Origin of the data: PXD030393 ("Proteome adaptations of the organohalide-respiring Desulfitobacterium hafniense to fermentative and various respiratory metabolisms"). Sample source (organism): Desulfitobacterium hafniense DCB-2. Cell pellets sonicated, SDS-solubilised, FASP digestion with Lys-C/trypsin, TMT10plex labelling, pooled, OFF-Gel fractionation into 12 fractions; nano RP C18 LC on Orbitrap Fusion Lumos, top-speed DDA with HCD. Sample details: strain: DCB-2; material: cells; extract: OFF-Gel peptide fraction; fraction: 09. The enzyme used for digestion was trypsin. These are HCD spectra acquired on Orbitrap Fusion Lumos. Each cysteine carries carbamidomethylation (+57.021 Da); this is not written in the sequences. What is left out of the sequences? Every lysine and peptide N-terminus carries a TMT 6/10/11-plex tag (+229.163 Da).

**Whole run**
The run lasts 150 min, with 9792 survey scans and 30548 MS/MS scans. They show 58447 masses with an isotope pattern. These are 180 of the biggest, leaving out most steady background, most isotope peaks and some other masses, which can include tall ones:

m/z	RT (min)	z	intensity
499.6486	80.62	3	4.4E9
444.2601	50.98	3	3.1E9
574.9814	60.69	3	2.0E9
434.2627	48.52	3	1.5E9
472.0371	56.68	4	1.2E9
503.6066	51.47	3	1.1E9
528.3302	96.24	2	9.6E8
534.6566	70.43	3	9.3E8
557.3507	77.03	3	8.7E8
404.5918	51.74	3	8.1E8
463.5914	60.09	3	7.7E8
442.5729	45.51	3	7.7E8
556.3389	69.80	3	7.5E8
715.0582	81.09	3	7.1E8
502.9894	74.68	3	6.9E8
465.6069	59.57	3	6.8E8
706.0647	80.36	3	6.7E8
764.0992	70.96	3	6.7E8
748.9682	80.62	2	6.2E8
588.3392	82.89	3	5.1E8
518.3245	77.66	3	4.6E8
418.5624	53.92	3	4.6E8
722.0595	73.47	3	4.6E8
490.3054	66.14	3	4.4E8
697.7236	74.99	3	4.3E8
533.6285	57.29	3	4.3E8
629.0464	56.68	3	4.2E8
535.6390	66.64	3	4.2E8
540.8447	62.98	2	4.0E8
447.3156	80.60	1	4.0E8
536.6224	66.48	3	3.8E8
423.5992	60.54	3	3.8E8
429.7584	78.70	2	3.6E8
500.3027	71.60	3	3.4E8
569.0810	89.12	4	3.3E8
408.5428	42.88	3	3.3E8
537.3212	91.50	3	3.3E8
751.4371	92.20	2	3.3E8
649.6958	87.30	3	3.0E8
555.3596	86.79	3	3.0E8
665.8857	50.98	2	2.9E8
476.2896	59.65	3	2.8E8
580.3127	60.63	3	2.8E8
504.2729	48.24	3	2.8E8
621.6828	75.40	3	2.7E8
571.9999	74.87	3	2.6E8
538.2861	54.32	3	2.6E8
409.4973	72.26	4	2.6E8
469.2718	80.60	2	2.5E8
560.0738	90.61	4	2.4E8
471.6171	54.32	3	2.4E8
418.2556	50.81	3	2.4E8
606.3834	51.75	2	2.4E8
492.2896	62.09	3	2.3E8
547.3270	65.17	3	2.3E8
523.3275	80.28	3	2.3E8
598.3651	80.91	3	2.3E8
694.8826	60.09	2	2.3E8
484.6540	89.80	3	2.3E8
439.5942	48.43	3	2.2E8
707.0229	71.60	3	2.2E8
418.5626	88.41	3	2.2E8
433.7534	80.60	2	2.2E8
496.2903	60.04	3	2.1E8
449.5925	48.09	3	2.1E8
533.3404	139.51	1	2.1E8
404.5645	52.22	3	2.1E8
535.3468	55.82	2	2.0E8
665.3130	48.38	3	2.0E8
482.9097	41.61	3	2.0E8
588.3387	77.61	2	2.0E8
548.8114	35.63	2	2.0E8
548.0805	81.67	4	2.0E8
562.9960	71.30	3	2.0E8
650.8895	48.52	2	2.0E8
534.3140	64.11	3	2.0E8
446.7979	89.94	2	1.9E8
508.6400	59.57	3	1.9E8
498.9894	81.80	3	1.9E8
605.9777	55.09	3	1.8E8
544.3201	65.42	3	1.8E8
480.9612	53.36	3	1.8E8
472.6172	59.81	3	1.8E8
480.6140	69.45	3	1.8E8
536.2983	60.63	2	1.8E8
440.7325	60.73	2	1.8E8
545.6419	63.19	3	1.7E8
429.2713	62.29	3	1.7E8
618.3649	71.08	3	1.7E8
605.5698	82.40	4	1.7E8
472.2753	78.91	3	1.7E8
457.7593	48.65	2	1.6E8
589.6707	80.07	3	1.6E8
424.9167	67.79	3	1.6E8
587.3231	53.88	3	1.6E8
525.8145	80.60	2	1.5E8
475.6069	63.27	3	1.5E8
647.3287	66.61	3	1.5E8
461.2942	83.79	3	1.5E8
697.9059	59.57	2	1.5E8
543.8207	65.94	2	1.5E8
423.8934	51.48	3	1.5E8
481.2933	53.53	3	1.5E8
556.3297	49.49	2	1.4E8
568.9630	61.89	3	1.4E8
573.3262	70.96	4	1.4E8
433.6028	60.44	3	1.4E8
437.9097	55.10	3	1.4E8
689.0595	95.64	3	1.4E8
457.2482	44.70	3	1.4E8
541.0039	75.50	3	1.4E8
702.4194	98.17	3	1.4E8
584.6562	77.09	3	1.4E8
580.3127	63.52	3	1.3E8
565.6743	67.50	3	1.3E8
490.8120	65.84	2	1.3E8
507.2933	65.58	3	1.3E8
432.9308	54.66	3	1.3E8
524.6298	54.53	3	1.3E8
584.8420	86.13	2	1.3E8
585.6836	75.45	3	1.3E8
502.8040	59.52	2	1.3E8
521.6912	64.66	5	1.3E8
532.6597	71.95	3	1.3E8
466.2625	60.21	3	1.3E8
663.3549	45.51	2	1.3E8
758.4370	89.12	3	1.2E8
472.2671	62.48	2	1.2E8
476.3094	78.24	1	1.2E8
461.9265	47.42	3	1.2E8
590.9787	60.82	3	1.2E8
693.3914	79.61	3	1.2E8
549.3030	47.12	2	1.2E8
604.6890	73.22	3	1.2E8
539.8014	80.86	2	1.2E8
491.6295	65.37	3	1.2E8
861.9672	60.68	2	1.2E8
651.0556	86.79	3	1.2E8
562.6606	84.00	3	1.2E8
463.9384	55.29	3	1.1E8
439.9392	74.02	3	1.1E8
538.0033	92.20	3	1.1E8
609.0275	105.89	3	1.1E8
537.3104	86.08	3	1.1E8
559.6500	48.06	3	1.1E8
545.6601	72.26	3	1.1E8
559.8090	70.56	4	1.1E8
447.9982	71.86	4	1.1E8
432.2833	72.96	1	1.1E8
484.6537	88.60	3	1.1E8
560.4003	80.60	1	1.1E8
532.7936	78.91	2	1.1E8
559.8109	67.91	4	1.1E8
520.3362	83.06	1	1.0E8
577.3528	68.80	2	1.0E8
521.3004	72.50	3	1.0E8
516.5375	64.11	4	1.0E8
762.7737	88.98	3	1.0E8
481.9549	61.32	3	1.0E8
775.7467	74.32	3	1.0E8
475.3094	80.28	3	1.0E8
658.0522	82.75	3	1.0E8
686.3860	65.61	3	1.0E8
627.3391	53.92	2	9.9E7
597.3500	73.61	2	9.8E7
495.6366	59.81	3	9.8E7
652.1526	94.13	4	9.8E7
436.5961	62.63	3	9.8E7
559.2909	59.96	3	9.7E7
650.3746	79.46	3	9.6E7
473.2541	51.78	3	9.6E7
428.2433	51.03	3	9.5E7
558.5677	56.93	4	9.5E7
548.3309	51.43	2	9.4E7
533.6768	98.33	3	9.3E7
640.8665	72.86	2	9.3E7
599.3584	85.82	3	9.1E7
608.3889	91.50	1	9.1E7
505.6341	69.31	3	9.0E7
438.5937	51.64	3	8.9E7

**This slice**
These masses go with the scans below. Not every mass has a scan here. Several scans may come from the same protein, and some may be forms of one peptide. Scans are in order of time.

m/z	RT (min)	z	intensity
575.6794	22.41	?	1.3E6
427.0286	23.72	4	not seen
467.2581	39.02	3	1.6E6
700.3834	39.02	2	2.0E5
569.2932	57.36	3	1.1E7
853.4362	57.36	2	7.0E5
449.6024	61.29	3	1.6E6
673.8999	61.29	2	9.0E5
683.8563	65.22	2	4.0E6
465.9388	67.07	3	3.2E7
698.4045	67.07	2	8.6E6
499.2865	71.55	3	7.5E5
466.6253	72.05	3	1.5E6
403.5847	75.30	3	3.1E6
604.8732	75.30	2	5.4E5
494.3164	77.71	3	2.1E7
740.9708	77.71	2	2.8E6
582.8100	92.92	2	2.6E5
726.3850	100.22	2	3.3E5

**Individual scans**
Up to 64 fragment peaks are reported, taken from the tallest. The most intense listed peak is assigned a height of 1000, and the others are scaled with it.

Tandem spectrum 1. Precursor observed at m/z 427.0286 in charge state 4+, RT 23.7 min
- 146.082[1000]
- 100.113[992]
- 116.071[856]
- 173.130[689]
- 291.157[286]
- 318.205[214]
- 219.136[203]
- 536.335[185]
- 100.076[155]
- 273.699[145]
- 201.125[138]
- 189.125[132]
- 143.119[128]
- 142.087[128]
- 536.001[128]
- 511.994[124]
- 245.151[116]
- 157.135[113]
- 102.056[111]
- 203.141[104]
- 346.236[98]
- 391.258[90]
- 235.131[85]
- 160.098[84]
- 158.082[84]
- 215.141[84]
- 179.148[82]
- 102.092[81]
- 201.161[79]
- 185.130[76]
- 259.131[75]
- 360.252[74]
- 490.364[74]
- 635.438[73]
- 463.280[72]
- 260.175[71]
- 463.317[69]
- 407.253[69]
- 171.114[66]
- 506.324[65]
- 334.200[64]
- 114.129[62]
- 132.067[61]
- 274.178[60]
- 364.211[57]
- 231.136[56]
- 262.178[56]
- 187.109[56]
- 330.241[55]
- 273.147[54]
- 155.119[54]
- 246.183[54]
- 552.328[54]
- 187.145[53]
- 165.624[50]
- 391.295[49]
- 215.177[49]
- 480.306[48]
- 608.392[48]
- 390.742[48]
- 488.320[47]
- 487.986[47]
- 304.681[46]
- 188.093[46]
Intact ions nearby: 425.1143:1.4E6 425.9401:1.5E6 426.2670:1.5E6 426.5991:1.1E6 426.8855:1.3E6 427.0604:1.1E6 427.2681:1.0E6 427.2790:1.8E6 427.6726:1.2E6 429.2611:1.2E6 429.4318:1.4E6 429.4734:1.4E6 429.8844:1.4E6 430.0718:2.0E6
Matched peaks: none made
Putative peptide: not identified

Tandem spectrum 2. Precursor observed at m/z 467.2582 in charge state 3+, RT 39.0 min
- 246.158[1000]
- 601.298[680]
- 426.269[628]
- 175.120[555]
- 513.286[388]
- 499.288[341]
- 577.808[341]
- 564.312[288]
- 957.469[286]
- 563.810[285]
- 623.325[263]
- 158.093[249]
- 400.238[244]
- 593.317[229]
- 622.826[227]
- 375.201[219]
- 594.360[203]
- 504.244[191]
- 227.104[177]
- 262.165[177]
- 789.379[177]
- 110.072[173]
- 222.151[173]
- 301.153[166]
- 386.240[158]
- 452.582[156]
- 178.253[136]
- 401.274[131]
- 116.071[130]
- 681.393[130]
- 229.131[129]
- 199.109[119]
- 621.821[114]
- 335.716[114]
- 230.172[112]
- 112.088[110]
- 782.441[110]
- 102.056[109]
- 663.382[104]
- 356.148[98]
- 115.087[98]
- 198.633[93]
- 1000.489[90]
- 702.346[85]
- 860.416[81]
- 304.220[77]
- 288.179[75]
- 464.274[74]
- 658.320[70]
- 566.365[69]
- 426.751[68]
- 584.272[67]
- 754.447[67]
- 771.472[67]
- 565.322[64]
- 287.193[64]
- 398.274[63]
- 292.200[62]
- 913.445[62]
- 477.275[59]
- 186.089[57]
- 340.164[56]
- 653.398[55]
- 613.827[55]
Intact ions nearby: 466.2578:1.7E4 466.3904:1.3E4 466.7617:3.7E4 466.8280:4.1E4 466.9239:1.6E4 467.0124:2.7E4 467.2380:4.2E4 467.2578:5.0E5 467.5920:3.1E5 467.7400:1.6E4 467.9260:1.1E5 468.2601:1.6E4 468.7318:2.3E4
Matched peaks:
y2 246.16
y5 601.30
b2-NH3 426.27
y1 175.12
b8^2 513.29
b9^2 577.81
y9 957.47
y1-NH3 158.09
b6^2 400.24
y3 375.20
b4-NH3 594.36
y4 504.24
internal PE 227.10
b3-NH3^2 262.17
y7 789.38
b2^2 222.15
y5^2 301.15
b5-NH3 681.39
y2-NH3 229.13
internal TP 199.11
whole tag 230.17
R-NH3 immonium 112.09
b6-NH3 782.44
E immonium 102.06
internal PEE 356.15
y6 702.35
y8 860.42
y5-NH3 584.27
b1 287.19
Putative peptide: GRPASTPEEAR (firm, 99%)

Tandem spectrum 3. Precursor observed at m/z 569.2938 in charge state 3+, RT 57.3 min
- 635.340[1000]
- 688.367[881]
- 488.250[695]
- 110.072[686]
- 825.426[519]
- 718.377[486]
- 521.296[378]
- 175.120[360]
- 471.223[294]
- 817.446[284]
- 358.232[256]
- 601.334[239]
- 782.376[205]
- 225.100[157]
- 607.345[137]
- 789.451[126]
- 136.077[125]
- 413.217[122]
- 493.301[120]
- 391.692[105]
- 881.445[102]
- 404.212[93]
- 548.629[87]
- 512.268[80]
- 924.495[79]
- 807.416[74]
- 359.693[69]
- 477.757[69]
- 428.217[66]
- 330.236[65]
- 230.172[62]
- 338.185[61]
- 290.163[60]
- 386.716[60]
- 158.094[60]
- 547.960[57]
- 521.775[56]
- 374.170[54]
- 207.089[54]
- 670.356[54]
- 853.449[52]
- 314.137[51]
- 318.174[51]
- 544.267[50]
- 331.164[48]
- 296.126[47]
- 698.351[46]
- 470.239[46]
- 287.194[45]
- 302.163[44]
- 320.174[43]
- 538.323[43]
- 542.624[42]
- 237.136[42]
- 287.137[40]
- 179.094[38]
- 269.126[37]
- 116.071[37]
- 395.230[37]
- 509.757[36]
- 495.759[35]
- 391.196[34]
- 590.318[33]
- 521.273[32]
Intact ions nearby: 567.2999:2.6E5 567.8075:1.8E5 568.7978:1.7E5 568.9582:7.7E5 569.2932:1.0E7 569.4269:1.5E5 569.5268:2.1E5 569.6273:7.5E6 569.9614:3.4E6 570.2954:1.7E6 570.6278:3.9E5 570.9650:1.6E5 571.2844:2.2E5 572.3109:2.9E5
Matched peaks:
b4 635.34
y6 688.37
y4 488.25
H immonium 110.07
y7 825.43
b5-CH4SO 718.38
b3 521.30
y1 175.12
y4-NH3 471.22
b6-CH4SO 817.45
b2 358.23
y5 601.33
b5 782.38
internal HS 225.10
a4 607.35
Y immonium 136.08
y7^2 413.22
a3 493.30
b6 881.45
y7-H2O^2 404.21
y8 924.50
y7-H2O 807.42
a2 330.24
whole tag 230.17
internal HSI 338.19
y1-NH3 158.09
prec-CH4SO^3 547.96
y3-NH3 374.17
internal HS-H2O 207.09
y6-H2O 670.36
a6 853.45
internal PSE 314.14
b8-H2O^2 544.27
internal PSE-H2O 296.13
y4-H2O 470.24
b1 287.19
internal HSI-H2O 320.17
internal VH 237.14
y2-NH3 287.14
b7^2 509.76
y3 391.20
Putative peptide: GAYNM(ox)VHSIPSER (firm, 99%)

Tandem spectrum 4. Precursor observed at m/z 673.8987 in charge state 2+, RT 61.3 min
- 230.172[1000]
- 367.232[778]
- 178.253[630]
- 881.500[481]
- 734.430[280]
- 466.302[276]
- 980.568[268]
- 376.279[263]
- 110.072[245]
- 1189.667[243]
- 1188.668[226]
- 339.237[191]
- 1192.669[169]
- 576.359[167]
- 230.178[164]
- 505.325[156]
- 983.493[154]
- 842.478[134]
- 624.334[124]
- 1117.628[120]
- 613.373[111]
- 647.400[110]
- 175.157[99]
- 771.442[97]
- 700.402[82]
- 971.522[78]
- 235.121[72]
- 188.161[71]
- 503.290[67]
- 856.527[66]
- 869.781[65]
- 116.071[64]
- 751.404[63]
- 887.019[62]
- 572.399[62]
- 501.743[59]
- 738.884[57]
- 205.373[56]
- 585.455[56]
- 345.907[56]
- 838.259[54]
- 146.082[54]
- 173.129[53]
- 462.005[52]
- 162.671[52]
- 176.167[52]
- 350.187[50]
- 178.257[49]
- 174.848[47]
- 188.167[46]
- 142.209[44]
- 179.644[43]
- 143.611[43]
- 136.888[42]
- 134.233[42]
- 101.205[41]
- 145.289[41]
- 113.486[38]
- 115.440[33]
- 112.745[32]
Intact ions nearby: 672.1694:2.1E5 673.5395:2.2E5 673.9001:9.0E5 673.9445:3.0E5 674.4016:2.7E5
Matched peaks:
whole tag 230.17
b1 367.23
y6 881.50
y5 734.43
b2 466.30
y7 980.57
y1 376.28
H immonium 110.07
a1 339.24
y3 576.36
y2 505.33
b6 842.48
b3 613.37
y4 647.40
b5 771.44
b4 700.40
b7 971.52
Putative peptide: HVFSAAEK (firm, 99%)

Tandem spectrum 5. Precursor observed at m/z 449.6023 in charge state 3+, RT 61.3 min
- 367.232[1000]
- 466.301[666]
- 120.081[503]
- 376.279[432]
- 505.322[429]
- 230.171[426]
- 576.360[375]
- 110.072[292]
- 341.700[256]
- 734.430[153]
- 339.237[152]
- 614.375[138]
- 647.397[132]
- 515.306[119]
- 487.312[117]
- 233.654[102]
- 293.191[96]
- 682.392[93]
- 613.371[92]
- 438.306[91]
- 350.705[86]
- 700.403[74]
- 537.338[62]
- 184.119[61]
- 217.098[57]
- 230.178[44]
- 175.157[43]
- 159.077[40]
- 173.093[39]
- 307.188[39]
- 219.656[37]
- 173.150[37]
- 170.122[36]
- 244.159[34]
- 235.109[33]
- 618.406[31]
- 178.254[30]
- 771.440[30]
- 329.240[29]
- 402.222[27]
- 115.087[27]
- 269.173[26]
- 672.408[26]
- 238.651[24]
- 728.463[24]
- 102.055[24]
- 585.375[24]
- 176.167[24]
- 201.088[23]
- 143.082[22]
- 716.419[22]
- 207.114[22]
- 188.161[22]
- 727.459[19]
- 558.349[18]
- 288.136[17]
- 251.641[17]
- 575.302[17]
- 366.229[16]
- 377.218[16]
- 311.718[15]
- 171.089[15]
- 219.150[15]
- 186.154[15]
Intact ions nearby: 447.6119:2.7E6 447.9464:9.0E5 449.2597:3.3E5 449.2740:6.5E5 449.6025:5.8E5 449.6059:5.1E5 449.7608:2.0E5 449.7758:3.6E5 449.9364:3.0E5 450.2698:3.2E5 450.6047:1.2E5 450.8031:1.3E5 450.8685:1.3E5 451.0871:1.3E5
The same neutral mass as scan 4, in a different charge state and at about the same time. The peaks in common include that scan's b3, b4, b5, y1, y2, y3, y4 and y5.
Matched peaks:
b1 367.23
b2 466.30
F immonium 120.08
y1 376.28
y2 505.32
whole tag 230.17
y3 576.36
H immonium 110.07
b4-H2O^2 341.70
y5 734.43
a1 339.24
y4 647.40
y2-H2O 487.31
b2^2 233.65
b4-H2O 682.39
b3 613.37
a2 438.31
b4^2 350.71
b4 700.40
b1^2 184.12
internal FS-H2O 217.10
internal SA 159.08
internal AE-CO 173.09
b3^2 307.19
y2-H2O^2 244.16
internal FS 235.11
b5 771.44
internal AA-CO 115.09
a4 672.41
E immonium 102.06
a3 585.38
internal AE 201.09
internal AA 143.08
y5-H2O 716.42
internal FS-CO 207.11
y3-H2O 558.35
b5-H2O^2 377.22
Putative peptide: HVFSAAEK (firm, 99%)

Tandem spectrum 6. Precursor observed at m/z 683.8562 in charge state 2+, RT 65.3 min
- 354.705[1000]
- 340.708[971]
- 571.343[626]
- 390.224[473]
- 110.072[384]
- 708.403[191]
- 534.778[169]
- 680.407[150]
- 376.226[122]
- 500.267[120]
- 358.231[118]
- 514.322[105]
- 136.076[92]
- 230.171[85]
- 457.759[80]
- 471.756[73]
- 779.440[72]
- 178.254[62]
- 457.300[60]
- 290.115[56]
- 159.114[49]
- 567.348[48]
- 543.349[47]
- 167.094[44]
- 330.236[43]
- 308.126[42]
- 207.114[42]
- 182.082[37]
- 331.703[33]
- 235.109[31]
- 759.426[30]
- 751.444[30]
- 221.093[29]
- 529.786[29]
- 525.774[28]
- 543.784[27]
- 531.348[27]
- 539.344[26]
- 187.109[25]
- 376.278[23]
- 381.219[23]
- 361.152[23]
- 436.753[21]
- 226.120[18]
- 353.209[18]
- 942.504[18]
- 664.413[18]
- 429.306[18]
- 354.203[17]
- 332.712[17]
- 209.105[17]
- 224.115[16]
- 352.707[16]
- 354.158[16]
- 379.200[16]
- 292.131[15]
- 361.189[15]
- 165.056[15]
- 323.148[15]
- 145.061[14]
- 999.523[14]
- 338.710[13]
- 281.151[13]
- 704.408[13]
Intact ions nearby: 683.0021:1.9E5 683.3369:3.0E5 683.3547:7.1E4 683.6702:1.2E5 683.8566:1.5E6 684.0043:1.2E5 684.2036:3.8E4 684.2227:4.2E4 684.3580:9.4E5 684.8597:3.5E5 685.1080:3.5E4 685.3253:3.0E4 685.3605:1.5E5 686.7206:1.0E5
Matched peaks:
b5^2 354.71
b4 571.34
b6^2 390.22
H immonium 110.07
b5 708.40
b9-H2O^2 534.78
a5 680.41
b8^2 500.27
b1 358.23
b3 514.32
Y immonium 136.08
whole tag 230.17
b7^2 471.76
b6 779.44
b2 457.30
internal YGS-H2O 290.12
internal SV-CO 159.11
a4 543.35
a1 330.24
internal YGS 308.13
internal AY-CO 207.11
y1 182.08
internal AY 235.11
a6 751.44
internal YG 221.09
b9^2 543.78
internal SV 187.11
b6-H2O^2 381.22
b7 942.50
a2 429.31
internal HA 209.11
internal AYG 292.13
internal GGHA 323.15
internal GS 145.06
b8 999.52
y2 281.15
Putative peptide: QVGGHAYGSVY (firm, 99%)

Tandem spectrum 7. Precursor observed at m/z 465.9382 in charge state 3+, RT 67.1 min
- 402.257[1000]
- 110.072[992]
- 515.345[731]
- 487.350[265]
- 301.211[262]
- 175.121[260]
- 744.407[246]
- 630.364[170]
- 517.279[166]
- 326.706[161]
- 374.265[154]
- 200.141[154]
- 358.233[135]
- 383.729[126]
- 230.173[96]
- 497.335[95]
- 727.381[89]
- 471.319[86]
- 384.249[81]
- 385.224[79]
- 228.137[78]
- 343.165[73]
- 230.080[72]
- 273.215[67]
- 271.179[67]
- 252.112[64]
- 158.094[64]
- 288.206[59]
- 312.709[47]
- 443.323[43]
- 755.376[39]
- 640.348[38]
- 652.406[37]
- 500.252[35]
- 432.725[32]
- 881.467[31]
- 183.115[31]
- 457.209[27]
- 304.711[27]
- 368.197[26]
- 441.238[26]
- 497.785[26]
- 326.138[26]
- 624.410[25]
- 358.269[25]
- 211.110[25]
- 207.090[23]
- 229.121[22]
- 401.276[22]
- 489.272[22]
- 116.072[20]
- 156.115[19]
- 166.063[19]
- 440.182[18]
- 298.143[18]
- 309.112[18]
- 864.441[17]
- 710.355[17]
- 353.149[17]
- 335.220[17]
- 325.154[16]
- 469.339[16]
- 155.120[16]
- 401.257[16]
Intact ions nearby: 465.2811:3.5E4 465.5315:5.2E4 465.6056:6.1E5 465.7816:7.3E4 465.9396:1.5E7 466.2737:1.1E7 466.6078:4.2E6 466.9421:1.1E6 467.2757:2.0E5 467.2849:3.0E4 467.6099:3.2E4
Matched peaks:
b2 402.26
H immonium 110.07
b3 515.35
a3 487.35
b1 301.21
y1 175.12
y6 744.41
y5 630.36
y4 517.28
b4^2 326.71
a2 374.27
internal NL-CO 200.14
b5^2 383.73
whole tag 230.17
b3-H2O 497.34
y6-NH3 727.38
b2-H2O 384.25
y3-NH3 385.22
internal NL 228.14
internal NLD 343.17
internal DN 230.08
a1 273.22
y2-NH3 271.18
internal HN 252.11
y1-NH3 158.09
y2 288.21
b4 652.41
y4-NH3 500.25
y7-NH3^2 432.73
y7 881.47
internal NLDN 457.21
y7^2 441.24
b7^2 497.79
a4 624.41
internal LD 229.12
b7-NH3^2 489.27
y7-NH3 864.44
Putative peptide: ATLHNLDNIR (firm, 99%)

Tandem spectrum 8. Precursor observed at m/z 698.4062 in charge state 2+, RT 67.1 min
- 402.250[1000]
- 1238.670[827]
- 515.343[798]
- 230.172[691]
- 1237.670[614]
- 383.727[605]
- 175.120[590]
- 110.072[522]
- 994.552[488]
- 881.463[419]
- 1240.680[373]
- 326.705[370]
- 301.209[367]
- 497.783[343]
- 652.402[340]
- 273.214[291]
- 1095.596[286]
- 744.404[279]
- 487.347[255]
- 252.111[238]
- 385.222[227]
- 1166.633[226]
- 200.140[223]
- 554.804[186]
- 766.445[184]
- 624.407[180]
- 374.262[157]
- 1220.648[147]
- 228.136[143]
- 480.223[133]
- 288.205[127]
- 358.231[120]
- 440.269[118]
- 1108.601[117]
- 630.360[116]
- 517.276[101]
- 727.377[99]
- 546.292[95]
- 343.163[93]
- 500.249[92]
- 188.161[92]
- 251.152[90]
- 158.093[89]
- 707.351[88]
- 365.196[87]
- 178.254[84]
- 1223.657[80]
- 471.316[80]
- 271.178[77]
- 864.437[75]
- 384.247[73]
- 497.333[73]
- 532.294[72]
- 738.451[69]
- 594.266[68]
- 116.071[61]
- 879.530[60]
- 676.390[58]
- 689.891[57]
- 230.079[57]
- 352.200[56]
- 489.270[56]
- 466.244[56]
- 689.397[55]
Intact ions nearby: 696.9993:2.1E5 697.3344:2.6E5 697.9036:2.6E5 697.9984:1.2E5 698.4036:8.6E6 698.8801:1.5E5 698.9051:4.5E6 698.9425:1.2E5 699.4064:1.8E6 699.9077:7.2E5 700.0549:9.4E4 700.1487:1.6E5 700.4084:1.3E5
The same neutral mass as scan 7, at another charge and at about the same time. Recurring here: that scan's b5^2, b7^2, y1, y2, y4, y5, y6 and y7.
Matched peaks:
b3 515.34
whole tag 230.17
b5^2 383.73
y1 175.12
H immonium 110.07
b7 994.55
y7 881.46
b1 301.21
b7^2 497.78
b4 652.40
a1 273.21
y9 1095.60
y6 744.40
a3 487.35
internal HN 252.11
y3-NH3 385.22
internal NL-CO 200.14
b8^2 554.80
b5 766.45
a4 624.41
a2 374.26
internal NL 228.14
internal HNLD 480.22
y2 288.21
b6^2 440.27
b8 1108.60
y5 630.36
y4 517.28
y6-NH3 727.38
b8-NH3^2 546.29
internal NLD 343.16
y4-NH3 500.25
internal LH 251.15
y1-NH3 158.09
internal LHN 365.20
y2-NH3 271.18
y7-NH3 864.44
b2-H2O 384.25
b3-H2O 497.33
a5 738.45
b6 879.53
prec-NH3^2 689.89
internal DN 230.08
internal TLH 352.20
b7-NH3^2 489.27
internal TLHN 466.24
prec-H2O^2 689.40
Putative peptide: ATLHNLDNIR (firm, 99%)

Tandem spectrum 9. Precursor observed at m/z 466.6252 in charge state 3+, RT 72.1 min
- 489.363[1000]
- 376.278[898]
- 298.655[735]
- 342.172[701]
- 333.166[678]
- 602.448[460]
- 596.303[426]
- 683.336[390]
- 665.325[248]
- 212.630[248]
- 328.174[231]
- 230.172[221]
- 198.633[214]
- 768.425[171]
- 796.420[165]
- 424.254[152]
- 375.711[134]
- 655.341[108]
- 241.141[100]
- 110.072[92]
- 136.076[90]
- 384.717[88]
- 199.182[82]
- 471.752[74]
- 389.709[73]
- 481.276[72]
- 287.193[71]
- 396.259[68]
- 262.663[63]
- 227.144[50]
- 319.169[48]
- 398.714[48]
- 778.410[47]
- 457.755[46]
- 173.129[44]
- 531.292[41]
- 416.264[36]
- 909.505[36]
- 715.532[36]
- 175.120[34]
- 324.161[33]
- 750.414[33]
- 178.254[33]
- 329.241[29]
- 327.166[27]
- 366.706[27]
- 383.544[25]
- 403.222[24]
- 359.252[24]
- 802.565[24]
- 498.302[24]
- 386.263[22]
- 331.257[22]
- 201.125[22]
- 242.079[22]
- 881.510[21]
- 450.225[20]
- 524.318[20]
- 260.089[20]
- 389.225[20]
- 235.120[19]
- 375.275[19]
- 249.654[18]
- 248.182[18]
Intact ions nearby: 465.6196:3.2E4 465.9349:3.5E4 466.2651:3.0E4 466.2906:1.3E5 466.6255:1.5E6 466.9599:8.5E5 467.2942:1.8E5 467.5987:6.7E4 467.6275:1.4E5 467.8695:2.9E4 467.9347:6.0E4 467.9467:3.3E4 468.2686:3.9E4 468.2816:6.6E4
Matched peaks:
y2 489.36
y1 376.28
b4^2 298.66
b5^2 342.17
b5-H2O^2 333.17
y3 602.45
b4 596.30
b5 683.34
b5-H2O 665.33
b2^2 212.63
whole tag 230.17
a6 768.43
b6 796.42
b2 424.25
a5 655.34
b3^2 241.14
H immonium 110.07
b6-H2O^2 389.71
b3 481.28
b1 287.19
a2 396.26
b6^2 398.71
b6-H2O 778.41
internal SL-CO 173.13
b7 909.51
y4 715.53
y1-NH3 359.25
y5 802.57
internal SL 201.13
internal GDS-H2O 242.08
a7 881.51
internal GDS 260.09
Putative peptide: GHGDSLLIK (firm, 99%)

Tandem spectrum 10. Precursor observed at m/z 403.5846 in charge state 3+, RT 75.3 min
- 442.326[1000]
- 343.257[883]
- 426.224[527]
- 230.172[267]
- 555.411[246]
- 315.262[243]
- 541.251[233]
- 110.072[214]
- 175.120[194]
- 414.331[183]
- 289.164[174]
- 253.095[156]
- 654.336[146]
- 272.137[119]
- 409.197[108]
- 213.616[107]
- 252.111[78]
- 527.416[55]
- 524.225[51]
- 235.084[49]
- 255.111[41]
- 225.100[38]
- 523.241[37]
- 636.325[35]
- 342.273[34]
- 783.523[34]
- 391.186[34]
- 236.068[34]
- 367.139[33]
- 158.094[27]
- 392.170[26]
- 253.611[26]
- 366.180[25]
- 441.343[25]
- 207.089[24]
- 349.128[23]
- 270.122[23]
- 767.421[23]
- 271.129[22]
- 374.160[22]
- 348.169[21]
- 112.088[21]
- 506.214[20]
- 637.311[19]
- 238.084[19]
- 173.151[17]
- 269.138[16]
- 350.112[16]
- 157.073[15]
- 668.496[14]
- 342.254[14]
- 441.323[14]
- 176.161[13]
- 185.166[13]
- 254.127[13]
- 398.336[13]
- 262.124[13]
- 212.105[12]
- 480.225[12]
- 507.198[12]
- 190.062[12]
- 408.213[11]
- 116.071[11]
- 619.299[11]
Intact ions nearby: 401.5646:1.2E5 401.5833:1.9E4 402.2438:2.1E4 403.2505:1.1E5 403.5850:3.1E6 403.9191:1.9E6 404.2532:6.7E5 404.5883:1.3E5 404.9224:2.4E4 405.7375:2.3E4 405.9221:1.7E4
Matched peaks:
b2 442.33
b1 343.26
y3 426.22
whole tag 230.17
b3 555.41
a1 315.26
y4 541.25
H immonium 110.07
y1 175.12
a2 414.33
y2 289.16
internal DH 253.10
y5 654.34
y2-NH3 272.14
y3-NH3 409.20
y3^2 213.62
internal HN 252.11
a3 527.42
y4-NH3 524.23
internal DH-CO 225.10
y4-H2O 523.24
y5-H2O 636.33
b5 783.52
internal DHN 367.14
y1-NH3 158.09
internal LDH 366.18
y6 767.42
y4^2 271.13
R-NH3 immonium 112.09
y5-NH3 637.31
b4 668.50
y4-H2O^2 262.12
internal LDHN 480.23
y3-H2O 408.21
Putative peptide: LVILDHNR (firm, 99%)

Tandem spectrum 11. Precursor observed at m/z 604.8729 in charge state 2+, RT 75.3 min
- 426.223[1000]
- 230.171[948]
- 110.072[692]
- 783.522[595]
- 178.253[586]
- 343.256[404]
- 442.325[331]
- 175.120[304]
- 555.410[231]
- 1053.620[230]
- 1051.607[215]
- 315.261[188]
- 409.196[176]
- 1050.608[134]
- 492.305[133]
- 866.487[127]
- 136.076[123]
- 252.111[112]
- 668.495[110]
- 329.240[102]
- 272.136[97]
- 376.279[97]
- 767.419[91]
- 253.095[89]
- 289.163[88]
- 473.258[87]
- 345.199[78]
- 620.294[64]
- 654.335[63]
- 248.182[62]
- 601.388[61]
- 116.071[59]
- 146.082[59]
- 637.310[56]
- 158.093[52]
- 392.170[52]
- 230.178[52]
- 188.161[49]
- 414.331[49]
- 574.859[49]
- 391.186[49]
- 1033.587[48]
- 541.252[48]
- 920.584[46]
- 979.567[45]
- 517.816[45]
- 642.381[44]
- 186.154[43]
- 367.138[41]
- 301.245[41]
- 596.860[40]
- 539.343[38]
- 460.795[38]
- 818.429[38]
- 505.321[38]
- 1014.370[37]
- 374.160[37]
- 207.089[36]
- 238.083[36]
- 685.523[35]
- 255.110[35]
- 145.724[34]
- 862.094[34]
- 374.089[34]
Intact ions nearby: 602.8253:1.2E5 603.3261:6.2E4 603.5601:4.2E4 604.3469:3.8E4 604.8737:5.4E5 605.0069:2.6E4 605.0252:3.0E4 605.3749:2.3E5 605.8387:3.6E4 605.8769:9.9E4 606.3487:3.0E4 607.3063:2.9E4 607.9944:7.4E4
The same neutral mass as scan 10, at another charge and at about the same time. Recurring here: scan 10's b4, b5, y1, y2, y3, y4, y5 and y6.
Matched peaks:
y3 426.22
whole tag 230.17
H immonium 110.07
b5 783.52
b1 343.26
b2 442.33
y1 175.12
b3 555.41
a1 315.26
y3-NH3 409.20
y7 866.49
internal HN 252.11
b4 668.50
y2-NH3 272.14
y6 767.42
internal DH 253.10
y2 289.16
y5 654.34
y5-NH3 637.31
y1-NH3 158.09
a2 414.33
y4 541.25
b6 920.58
b7^2 517.82
internal DHN 367.14
b6^2 460.80
Putative peptide: LVILDHNR (firm, 99%)

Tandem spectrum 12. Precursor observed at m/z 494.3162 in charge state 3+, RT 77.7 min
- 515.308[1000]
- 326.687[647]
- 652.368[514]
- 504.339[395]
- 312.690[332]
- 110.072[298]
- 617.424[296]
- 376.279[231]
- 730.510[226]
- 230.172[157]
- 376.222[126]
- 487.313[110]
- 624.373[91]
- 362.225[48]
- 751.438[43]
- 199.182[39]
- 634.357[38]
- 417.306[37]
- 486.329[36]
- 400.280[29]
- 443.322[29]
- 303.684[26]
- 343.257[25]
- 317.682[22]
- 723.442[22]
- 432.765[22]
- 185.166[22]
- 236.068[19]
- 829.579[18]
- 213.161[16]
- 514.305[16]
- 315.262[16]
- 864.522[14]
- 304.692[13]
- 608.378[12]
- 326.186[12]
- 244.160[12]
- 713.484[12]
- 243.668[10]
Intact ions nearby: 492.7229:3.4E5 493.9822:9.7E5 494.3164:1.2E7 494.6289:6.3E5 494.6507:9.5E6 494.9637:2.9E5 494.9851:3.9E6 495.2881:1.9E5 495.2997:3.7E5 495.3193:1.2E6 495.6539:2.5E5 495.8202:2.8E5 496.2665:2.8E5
Matched peaks:
b3 515.31
b4^2 326.69
b4 652.37
y2 504.34
H immonium 110.07
y3 617.42
y1 376.28
y4 730.51
whole tag 230.17
b5^2 376.22
a3 487.31
a4 624.37
b5 751.44
b4-H2O 634.36
y2-H2O 486.33
b2 400.28
b1 343.26
b4-H2O^2 317.68
a5 723.44
b6^2 432.77
internal VL-CO 185.17
y5 829.58
internal VL 213.16
a1 315.26
b6 864.52
y2-NH3^2 244.16
y4-NH3 713.48
Putative peptide: IGDHVLIQK (firm, 99%)

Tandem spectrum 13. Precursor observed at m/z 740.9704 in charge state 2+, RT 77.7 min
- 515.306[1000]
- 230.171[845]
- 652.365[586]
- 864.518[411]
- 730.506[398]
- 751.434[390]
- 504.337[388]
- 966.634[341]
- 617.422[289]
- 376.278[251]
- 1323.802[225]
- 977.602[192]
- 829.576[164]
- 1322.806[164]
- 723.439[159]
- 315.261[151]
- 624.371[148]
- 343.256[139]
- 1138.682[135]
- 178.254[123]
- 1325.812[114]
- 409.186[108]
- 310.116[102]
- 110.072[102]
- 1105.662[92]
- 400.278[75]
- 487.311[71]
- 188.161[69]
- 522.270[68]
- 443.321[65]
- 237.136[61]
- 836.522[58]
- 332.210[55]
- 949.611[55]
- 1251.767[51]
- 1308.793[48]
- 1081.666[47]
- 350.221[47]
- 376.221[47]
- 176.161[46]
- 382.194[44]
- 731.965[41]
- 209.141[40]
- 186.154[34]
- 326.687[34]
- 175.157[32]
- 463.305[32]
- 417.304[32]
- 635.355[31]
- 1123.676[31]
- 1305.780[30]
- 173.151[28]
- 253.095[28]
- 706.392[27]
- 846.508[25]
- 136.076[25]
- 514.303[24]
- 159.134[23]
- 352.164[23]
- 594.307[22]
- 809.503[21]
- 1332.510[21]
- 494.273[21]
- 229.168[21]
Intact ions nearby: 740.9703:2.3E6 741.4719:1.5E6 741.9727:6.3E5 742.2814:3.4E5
The same neutral mass as scan 12, in a different charge state and at about the same time. Shared peaks include scan 12's b5, b5^2, b6, y1, y2, y3, y4 and y5.
Matched peaks:
b3 515.31
whole tag 230.17
b4 652.37
b6 864.52
y4 730.51
b5 751.43
y2 504.34
y6 966.63
y3 617.42
y1 376.28
b7 977.60
y5 829.58
a5 723.44
a1 315.26
a4 624.37
b1 343.26
y8 1138.68
internal GDHV 409.19
internal GDH 310.12
H immonium 110.07
b8 1105.66
b2 400.28
a3 487.31
internal HV 237.14
a6 836.52
y6-NH3 949.61
y7 1081.67
internal HVL 350.22
b5^2 376.22
prec-H2O^2 731.97
internal HV-CO 209.14
b4^2 326.69
internal HVLI 463.31
internal DH 253.10
b6-H2O 846.51
internal DHV 352.16
Putative peptide: IGDHVLIQK (firm, 99%)

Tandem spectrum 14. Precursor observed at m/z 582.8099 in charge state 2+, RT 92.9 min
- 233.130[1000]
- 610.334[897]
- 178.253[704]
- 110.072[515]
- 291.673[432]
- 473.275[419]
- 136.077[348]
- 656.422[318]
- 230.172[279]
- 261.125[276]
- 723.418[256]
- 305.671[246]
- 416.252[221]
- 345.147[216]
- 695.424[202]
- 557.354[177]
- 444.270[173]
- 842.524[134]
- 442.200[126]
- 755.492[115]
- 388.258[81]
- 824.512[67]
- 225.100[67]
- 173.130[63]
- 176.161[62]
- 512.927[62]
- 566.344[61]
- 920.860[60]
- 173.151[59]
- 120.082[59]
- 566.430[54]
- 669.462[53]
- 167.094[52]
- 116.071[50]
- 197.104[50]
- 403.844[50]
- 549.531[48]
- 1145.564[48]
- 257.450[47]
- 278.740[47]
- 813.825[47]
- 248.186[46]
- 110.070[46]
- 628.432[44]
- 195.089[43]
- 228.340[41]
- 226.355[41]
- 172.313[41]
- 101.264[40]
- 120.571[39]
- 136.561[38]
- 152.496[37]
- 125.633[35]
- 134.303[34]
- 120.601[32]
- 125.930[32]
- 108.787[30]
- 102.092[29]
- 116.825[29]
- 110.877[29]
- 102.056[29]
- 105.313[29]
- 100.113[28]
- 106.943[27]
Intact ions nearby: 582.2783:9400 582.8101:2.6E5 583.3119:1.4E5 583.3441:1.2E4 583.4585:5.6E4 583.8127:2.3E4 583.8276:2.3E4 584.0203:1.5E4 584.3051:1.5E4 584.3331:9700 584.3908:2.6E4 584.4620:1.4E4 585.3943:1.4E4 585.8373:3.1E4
Matched peaks:
b3 610.33
H immonium 110.07
b2 473.28
Y immonium 136.08
whole tag 230.17
b4 723.42
b1 416.25
y2 345.15
a4 695.42
y3 442.20
a1 388.26
Putative peptide: WGHLPYY (good, 90%)

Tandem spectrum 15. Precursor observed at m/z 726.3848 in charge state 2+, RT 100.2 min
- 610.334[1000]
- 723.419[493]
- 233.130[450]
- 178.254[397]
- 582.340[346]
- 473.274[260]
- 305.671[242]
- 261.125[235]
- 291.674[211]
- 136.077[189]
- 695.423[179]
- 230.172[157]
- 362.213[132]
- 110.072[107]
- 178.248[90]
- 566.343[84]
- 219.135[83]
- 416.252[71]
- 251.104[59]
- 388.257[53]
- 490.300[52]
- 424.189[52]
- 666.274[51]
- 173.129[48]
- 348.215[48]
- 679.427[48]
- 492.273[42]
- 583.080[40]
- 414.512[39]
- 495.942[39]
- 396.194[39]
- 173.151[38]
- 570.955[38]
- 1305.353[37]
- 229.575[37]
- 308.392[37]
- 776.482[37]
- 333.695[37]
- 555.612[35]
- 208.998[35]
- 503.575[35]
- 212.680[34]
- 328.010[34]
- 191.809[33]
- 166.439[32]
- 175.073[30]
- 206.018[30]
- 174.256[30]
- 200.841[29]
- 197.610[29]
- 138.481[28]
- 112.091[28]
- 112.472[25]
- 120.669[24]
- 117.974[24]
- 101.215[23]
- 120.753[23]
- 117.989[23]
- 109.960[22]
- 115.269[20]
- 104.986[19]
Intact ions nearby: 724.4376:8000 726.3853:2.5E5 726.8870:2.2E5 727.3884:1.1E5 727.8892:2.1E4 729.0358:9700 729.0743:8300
Relative to scan 14, this peptide measures about 287.15 Da heavier. Shared peaks include that scan's b1, b2, b3 and b4.
Matched peaks:
b3 610.33
b4 723.42
internal PY-CO 233.13
a3 582.34
b2 473.27
internal PY 261.13
Y immonium 136.08
a4 695.42
whole tag 230.17
H immonium 110.07
y2 219.14
b1 416.25
internal YS 251.10
a1 388.26
internal PYY 424.19
b6^2 492.27
internal SS 175.07
Putative peptide: WGHLPYYSSL (firm, 98%)

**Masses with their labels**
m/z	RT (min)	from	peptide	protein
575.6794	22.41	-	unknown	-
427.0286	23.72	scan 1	unknown	-
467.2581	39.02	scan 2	GRPASTPEEAR	Succinate--CoA ligase (ADP-forming) (B8G051)
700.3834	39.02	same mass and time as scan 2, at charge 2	GRPASTPEEAR	Succinate--CoA ligase (ADP-forming) (B8G051)
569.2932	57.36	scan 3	GAYNM(ox)VHSIPSER	ilvA
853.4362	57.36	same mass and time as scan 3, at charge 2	GAYNM(ox)VHSIPSER	ilvA
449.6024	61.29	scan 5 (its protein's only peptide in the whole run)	HVFSAAEK	Transcriptional regulator, LysR family (B8G0C5) (rests on one peptide)
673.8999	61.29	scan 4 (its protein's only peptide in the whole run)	HVFSAAEK	Transcriptional regulator, LysR family (B8G0C5) (rests on one peptide)
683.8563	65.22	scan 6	QVGGHAYGSVY	Iron-sulfur cluster binding protein (B8G1M6)
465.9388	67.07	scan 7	ATLHNLDNIR	ligA
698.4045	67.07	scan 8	ATLHNLDNIR	ligA
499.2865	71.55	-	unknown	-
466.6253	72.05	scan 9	GHGDSLLIK	hemL
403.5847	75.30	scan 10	LVILDHNR	Iron-sulfur cluster binding protein (B8G1M6)
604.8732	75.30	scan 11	LVILDHNR	Iron-sulfur cluster binding protein (B8G1M6)
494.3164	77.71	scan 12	IGDHVLIQK	ligA
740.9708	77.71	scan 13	IGDHVLIQK	ligA
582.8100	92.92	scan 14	WGHLPYY	Iron-sulfur cluster binding protein (B8G1M6)
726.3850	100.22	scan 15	WGHLPYYSSL	Iron-sulfur cluster binding protein (B8G1M6)

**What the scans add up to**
- Scans 6, 10, 11, 14 and 15: 4 peptides of Iron-sulfur cluster binding protein (Dhaf_3260, B8G1M6). These scans cover residues 290-297, 327-337 and 356-365 of its 480 residues.
- Scans 7, 8, 12 and 13: 2 peptides of DNA ligase (ligA, B8FP44). These scans cover residues 350-359 and 365-373 of its 659 residues.